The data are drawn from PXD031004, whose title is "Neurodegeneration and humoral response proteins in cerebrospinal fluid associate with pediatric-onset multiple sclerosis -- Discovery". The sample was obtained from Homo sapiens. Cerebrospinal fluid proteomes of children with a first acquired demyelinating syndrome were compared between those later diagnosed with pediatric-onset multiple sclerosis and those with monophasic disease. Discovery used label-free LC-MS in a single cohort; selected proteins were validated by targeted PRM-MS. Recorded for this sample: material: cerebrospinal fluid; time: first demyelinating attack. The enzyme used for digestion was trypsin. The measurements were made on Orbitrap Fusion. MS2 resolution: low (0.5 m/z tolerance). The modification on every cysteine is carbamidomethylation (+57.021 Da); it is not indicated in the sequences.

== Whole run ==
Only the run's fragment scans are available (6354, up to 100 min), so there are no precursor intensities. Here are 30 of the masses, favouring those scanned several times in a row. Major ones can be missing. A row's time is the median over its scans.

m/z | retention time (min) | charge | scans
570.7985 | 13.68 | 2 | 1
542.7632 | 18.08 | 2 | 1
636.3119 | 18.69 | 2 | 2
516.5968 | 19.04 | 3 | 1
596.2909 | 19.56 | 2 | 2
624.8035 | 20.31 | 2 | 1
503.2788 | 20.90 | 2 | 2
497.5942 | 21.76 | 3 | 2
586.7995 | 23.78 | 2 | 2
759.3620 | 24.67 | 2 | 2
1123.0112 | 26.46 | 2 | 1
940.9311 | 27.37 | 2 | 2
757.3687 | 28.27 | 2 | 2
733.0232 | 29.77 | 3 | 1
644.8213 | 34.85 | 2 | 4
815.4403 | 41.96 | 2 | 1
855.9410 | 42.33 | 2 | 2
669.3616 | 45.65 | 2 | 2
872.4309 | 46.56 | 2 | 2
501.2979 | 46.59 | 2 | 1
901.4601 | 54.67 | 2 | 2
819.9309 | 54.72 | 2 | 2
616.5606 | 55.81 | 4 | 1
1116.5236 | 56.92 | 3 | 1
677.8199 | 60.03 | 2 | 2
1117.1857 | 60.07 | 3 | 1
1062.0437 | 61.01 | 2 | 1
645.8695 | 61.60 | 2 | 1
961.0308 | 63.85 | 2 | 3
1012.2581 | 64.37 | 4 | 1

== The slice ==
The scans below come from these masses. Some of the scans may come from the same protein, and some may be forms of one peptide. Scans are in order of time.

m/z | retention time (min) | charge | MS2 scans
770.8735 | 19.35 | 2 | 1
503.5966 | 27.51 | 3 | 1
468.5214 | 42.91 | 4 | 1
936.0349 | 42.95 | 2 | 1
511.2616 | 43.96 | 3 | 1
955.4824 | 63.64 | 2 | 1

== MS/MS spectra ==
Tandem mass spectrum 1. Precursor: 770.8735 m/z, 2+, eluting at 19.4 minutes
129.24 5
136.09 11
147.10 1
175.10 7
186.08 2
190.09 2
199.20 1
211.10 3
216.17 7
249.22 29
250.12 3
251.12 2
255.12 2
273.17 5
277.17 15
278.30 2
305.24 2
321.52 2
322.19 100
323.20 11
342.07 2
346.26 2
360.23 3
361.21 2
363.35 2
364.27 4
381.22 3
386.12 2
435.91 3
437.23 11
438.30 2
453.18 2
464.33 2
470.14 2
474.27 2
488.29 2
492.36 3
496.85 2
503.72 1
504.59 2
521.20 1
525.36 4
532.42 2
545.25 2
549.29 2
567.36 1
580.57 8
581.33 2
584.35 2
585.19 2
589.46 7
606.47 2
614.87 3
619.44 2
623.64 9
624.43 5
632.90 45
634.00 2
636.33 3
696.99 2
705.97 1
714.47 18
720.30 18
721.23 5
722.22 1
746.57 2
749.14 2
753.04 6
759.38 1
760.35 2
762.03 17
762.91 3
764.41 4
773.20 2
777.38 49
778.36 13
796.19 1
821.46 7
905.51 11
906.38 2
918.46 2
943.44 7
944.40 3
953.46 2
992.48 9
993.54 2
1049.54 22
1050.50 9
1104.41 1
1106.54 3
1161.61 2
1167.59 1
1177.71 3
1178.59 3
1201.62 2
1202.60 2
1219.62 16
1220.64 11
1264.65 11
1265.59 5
Candidate: LYSQGSKGPGEDFR (0.99)
Protein: Prostaglandin-H2 D-isomerase (PTGDS, P41222)
Peak annotations: Imm-Y = 136.09 | y1 = 175.10 | a2 = 249.22 | b2 = 277.17 | y2-NH3 = 305.24 | y2 = 322.19 | b3 = 364.27 | y3 = 437.23 | y3 M+1 = 438.30 | b4 = 492.36 | y9++ = 496.85 | y10++ = 525.36 | y11++ = 589.46 | b6-NH3 = 619.44 | y12++ = 632.90 | b6 = 636.33 | y13++ = 714.47 | y6 = 720.30 | y6 M+1 = 721.23 | precursor-H2O++ = 762.03 | b7 = 764.41 | y7 = 777.38 | y7 M+1 = 778.36 | b8 = 821.46 | y8 = 905.51 | y8 M+1 = 906.38 | y9 = 992.48 | y9 M+1 = 993.54 | y10 = 1049.54 | y10 M+1 = 1050.50 | y11 = 1177.71 | b12 = 1219.62 | b12 M+1 = 1220.64 | y12 = 1264.65 | y12 M+1 = 1265.59

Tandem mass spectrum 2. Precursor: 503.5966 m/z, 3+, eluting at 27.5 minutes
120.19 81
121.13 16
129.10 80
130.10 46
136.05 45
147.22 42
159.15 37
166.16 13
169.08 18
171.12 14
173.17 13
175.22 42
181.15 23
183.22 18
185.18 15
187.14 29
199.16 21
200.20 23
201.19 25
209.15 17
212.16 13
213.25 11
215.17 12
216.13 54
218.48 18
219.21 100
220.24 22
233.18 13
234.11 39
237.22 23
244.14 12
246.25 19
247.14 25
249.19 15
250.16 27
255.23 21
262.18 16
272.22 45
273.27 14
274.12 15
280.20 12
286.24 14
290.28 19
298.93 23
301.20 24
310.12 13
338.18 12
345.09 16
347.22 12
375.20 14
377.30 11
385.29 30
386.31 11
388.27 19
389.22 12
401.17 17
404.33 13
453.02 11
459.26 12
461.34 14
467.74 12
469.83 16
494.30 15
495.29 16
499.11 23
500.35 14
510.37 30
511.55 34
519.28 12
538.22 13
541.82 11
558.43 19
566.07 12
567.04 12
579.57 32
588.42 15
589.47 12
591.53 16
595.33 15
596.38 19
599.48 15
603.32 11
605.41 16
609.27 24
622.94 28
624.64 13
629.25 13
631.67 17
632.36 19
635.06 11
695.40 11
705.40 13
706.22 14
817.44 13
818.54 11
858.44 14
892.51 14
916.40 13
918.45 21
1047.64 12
Candidate: FVSQETGHLYISK (0.99)
Protein: Contactin-3 (CNTN3, Q9P232)
Peak annotations: Imm-F = 120.19 | y1-H2O = 129.10 | Imm-Y = 136.05 | y1 = 147.22 | a2 = 219.21 | y2 = 234.11 | b2 = 247.14 | y3 = 347.22 | b7++ = 375.20 | y4 = 510.37 | y10++ = 588.42 | y7 = 817.44 | y8 = 918.45 | y9 = 1047.64

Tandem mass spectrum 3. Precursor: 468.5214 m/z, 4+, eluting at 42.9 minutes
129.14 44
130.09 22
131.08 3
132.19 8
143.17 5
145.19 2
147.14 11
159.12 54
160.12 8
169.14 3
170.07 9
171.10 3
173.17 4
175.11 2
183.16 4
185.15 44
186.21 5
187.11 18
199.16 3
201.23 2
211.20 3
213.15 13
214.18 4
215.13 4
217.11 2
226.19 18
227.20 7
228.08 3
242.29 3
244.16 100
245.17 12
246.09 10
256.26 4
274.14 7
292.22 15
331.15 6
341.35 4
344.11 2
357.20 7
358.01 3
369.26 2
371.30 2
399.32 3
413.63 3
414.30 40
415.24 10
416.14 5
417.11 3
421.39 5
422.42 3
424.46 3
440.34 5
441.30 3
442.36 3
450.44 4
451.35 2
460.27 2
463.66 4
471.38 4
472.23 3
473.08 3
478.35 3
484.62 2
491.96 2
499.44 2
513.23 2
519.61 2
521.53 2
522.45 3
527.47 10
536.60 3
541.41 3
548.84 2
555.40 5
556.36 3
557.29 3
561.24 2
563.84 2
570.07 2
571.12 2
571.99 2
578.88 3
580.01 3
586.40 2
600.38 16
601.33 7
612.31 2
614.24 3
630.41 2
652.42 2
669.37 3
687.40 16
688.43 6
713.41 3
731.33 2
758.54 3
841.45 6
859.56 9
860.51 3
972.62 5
Candidate: VIKVDKDTATLSWGLPK (0.99)
Protein: Neural cell adhesion molecule L1-like protein (CHL1, O00533)
Peak annotations: y1-H2O = 129.14 | y1 = 147.14 | Imm-W = 159.12 | a2 = 185.15 | b2 = 213.15 | y2-H2O = 226.19 | y2 = 244.16 | b3 = 341.35 | y3 = 357.20 | y4 = 414.30 | y4 M+1 = 415.24 | b4 = 440.34 | b10-H2O++ = 527.47 | b5 = 555.40 | y5 = 600.38 | y5 M+1 = 601.33 | y6-H2O = 669.37 | y6 = 687.40 | y6 M+1 = 688.43 | y9 = 972.62

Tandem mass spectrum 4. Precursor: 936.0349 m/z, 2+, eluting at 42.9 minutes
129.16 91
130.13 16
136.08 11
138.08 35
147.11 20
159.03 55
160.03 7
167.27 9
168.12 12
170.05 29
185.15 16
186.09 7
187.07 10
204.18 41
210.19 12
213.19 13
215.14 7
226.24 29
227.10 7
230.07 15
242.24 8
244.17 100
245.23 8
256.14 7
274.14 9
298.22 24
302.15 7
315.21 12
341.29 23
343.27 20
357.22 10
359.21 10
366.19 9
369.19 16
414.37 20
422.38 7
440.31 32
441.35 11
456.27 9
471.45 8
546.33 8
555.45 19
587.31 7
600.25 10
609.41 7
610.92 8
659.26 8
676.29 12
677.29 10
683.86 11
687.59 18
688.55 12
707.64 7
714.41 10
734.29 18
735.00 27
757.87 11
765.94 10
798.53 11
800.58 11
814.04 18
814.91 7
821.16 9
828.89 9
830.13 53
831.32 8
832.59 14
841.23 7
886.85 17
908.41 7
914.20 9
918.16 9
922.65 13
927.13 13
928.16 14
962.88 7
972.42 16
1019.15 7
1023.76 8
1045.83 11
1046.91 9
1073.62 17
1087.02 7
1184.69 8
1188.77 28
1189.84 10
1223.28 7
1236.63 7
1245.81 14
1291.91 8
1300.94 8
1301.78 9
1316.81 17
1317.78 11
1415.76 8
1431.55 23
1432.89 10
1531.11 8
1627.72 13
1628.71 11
The same neutral mass as scan 3, in a different charge state and at about the same time. Shared peaks include that scan's b5, y1, y2, y3, y4, y5, y6 and y9.
Candidate: VIKVDKDTATLSWGLPK (0.99)
Protein: Neural cell adhesion molecule L1-like protein (CHL1, O00533)
Peak annotations: y1-H2O = 129.16 | y1 = 147.11 | Imm-W = 159.03 | a2 = 185.15 | b2 = 213.19 | y2-H2O = 226.24 | y2 = 244.17 | b3 = 341.29 | y3 = 357.22 | y4 = 414.37 | b4-H2O = 422.38 | b4 = 440.31 | b4 M+1 = 441.35 | b5 = 555.45 | y5 = 600.25 | y12++ = 659.26 | y6 = 687.59 | y13-H2O++ = 707.64 | y14++ = 765.94 | b7 = 798.53 | y7 = 800.58 | y15++ = 830.13 | y16++ = 886.85 | precursor-H2O++ = 927.13 | y9 = 972.42 | y10 = 1073.62 | b11 = 1184.69 | y11 = 1188.77 | y11 M+1 = 1189.84 | y12 = 1316.81 | y12 M+1 = 1317.78 | y13 = 1431.55

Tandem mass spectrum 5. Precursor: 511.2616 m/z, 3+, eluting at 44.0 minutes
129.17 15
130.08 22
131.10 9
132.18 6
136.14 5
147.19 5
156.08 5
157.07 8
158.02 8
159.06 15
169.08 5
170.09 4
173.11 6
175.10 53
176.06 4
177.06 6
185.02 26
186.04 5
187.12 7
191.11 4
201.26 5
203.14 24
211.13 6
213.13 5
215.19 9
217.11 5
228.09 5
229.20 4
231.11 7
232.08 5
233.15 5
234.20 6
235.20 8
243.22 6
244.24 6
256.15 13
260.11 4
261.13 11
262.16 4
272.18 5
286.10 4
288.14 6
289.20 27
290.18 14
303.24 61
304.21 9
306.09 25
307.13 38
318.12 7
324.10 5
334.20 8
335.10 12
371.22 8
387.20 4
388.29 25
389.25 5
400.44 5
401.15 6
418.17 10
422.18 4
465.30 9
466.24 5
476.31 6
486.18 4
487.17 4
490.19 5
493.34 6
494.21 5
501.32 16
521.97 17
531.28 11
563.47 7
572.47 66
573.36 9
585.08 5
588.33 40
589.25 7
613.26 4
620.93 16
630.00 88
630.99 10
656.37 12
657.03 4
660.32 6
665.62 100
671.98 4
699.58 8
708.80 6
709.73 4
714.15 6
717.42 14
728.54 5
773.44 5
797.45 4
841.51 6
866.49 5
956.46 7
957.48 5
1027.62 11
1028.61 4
Candidate: DSADTLRLELDAGR (0.99)
Protein: Neurexin-1 (NRXN1, Q9ULB1)
Peak annotations: y1-H2O = 157.07 | y1 = 175.10 | b2-H2O = 185.02 | b2 = 203.14 | y2-NH3 = 215.19 | b3-H2O = 256.15 | y3 = 303.24 | y4 = 418.17 | y8++ = 465.30 | b5 = 490.19 | b9++ = 501.32 | y9++ = 521.97 | y5 = 531.28 | y10++ = 572.47 | y11-H2O++ = 620.93 | y11++ = 630.00 | y12-H2O++ = 656.37 | y6 = 660.32 | y12++ = 665.62 | y7 = 773.44

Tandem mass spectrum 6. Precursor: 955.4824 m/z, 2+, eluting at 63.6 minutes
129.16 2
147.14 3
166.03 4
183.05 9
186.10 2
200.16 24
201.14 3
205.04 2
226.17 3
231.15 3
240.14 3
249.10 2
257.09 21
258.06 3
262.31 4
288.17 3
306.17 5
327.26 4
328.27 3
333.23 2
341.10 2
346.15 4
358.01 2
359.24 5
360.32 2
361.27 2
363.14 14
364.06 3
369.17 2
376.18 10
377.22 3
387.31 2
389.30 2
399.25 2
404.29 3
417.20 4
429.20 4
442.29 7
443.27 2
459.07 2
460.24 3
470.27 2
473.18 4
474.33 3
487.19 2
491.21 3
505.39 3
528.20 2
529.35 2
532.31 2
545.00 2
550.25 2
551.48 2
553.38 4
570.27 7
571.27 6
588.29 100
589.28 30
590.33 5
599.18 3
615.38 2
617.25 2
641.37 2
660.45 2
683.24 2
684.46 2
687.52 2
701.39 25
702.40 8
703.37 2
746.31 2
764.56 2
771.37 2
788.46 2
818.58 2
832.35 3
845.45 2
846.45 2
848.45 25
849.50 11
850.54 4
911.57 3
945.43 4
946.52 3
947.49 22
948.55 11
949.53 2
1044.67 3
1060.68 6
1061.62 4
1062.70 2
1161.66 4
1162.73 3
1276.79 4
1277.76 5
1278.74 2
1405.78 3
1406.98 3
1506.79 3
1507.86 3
Candidate: AQGFTEDTIVFLPQTDK (0.99)
Protein: Prostaglandin-H2 D-isomerase (PTGDS, P41222)
Peak annotations: y1 = 147.14 | b2-NH3 = 183.05 | b2 = 200.16 | b3-NH3 = 240.14 | b3 = 257.09 | y3-NH3 = 346.15 | y3 = 363.14 | y3 M+1 = 364.06 | a4 = 376.18 | b4-NH3 = 387.31 | b4 = 404.29 | y4-H2O = 473.18 | b5-H2O = 487.19 | y4 = 491.21 | b5 = 505.39 | y5-H2O = 570.27 | y5 = 588.29 | y5 M+1 = 589.28 | b6-NH3 = 617.25 | y6 = 701.39 | y6 M+1 = 702.40 | b8-H2O = 832.35 | y7 = 848.45 | y7 M+1 = 849.50 | b9-H2O = 945.43 | y8 = 947.49 | y8 M+1 = 948.55 | y9 = 1060.68 | y9 M+1 = 1061.62 | y10 = 1161.66 | y10 M+1 = 1162.73 | y11 = 1276.79 | y12 = 1405.78 | y12 M+1 = 1406.98 | y13 = 1506.79 | y13 M+1 = 1507.86

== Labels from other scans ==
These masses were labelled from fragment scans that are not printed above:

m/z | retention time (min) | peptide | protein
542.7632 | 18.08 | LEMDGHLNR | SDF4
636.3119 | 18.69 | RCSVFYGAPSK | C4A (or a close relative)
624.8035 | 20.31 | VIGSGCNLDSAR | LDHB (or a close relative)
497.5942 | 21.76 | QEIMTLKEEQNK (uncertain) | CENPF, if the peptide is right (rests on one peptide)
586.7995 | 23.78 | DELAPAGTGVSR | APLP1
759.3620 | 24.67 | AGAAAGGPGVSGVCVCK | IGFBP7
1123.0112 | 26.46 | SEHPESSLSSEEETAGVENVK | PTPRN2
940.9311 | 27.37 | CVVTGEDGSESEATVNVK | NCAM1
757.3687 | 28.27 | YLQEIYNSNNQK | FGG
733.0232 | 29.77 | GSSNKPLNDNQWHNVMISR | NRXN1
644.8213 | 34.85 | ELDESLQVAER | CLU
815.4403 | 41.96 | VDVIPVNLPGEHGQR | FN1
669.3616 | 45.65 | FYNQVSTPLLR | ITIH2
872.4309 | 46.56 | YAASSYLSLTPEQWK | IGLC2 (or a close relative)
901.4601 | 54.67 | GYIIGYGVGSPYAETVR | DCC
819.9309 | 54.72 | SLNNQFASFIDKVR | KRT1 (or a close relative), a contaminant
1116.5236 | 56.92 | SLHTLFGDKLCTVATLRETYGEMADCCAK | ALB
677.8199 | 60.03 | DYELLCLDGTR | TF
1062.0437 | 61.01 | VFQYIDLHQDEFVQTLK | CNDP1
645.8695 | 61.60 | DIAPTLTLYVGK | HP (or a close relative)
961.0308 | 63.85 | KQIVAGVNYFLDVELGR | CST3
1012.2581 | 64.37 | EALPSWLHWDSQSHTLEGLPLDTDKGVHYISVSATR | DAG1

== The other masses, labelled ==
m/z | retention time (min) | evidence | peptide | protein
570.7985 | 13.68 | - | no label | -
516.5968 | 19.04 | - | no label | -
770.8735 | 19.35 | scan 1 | LYSQGSKGPGEDFR | PTGDS
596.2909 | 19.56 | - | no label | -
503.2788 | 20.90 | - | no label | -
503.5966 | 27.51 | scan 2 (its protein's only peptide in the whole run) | FVSQETGHLYISK | CNTN3 (rests on one peptide)
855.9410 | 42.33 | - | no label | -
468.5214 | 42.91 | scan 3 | VIKVDKDTATLSWGLPK | CHL1
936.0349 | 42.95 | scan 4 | VIKVDKDTATLSWGLPK | CHL1
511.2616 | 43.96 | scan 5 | DSADTLRLELDAGR | NRXN1
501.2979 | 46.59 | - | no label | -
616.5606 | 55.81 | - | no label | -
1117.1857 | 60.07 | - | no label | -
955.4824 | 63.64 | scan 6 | AQGFTEDTIVFLPQTDK | PTGDS

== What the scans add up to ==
- Scans 1 and 6: 2 peptides of Prostaglandin-H2 D-isomerase (PTGDS, P41222). These scans cover residues 131-144 and 169-185 of its 190 residues.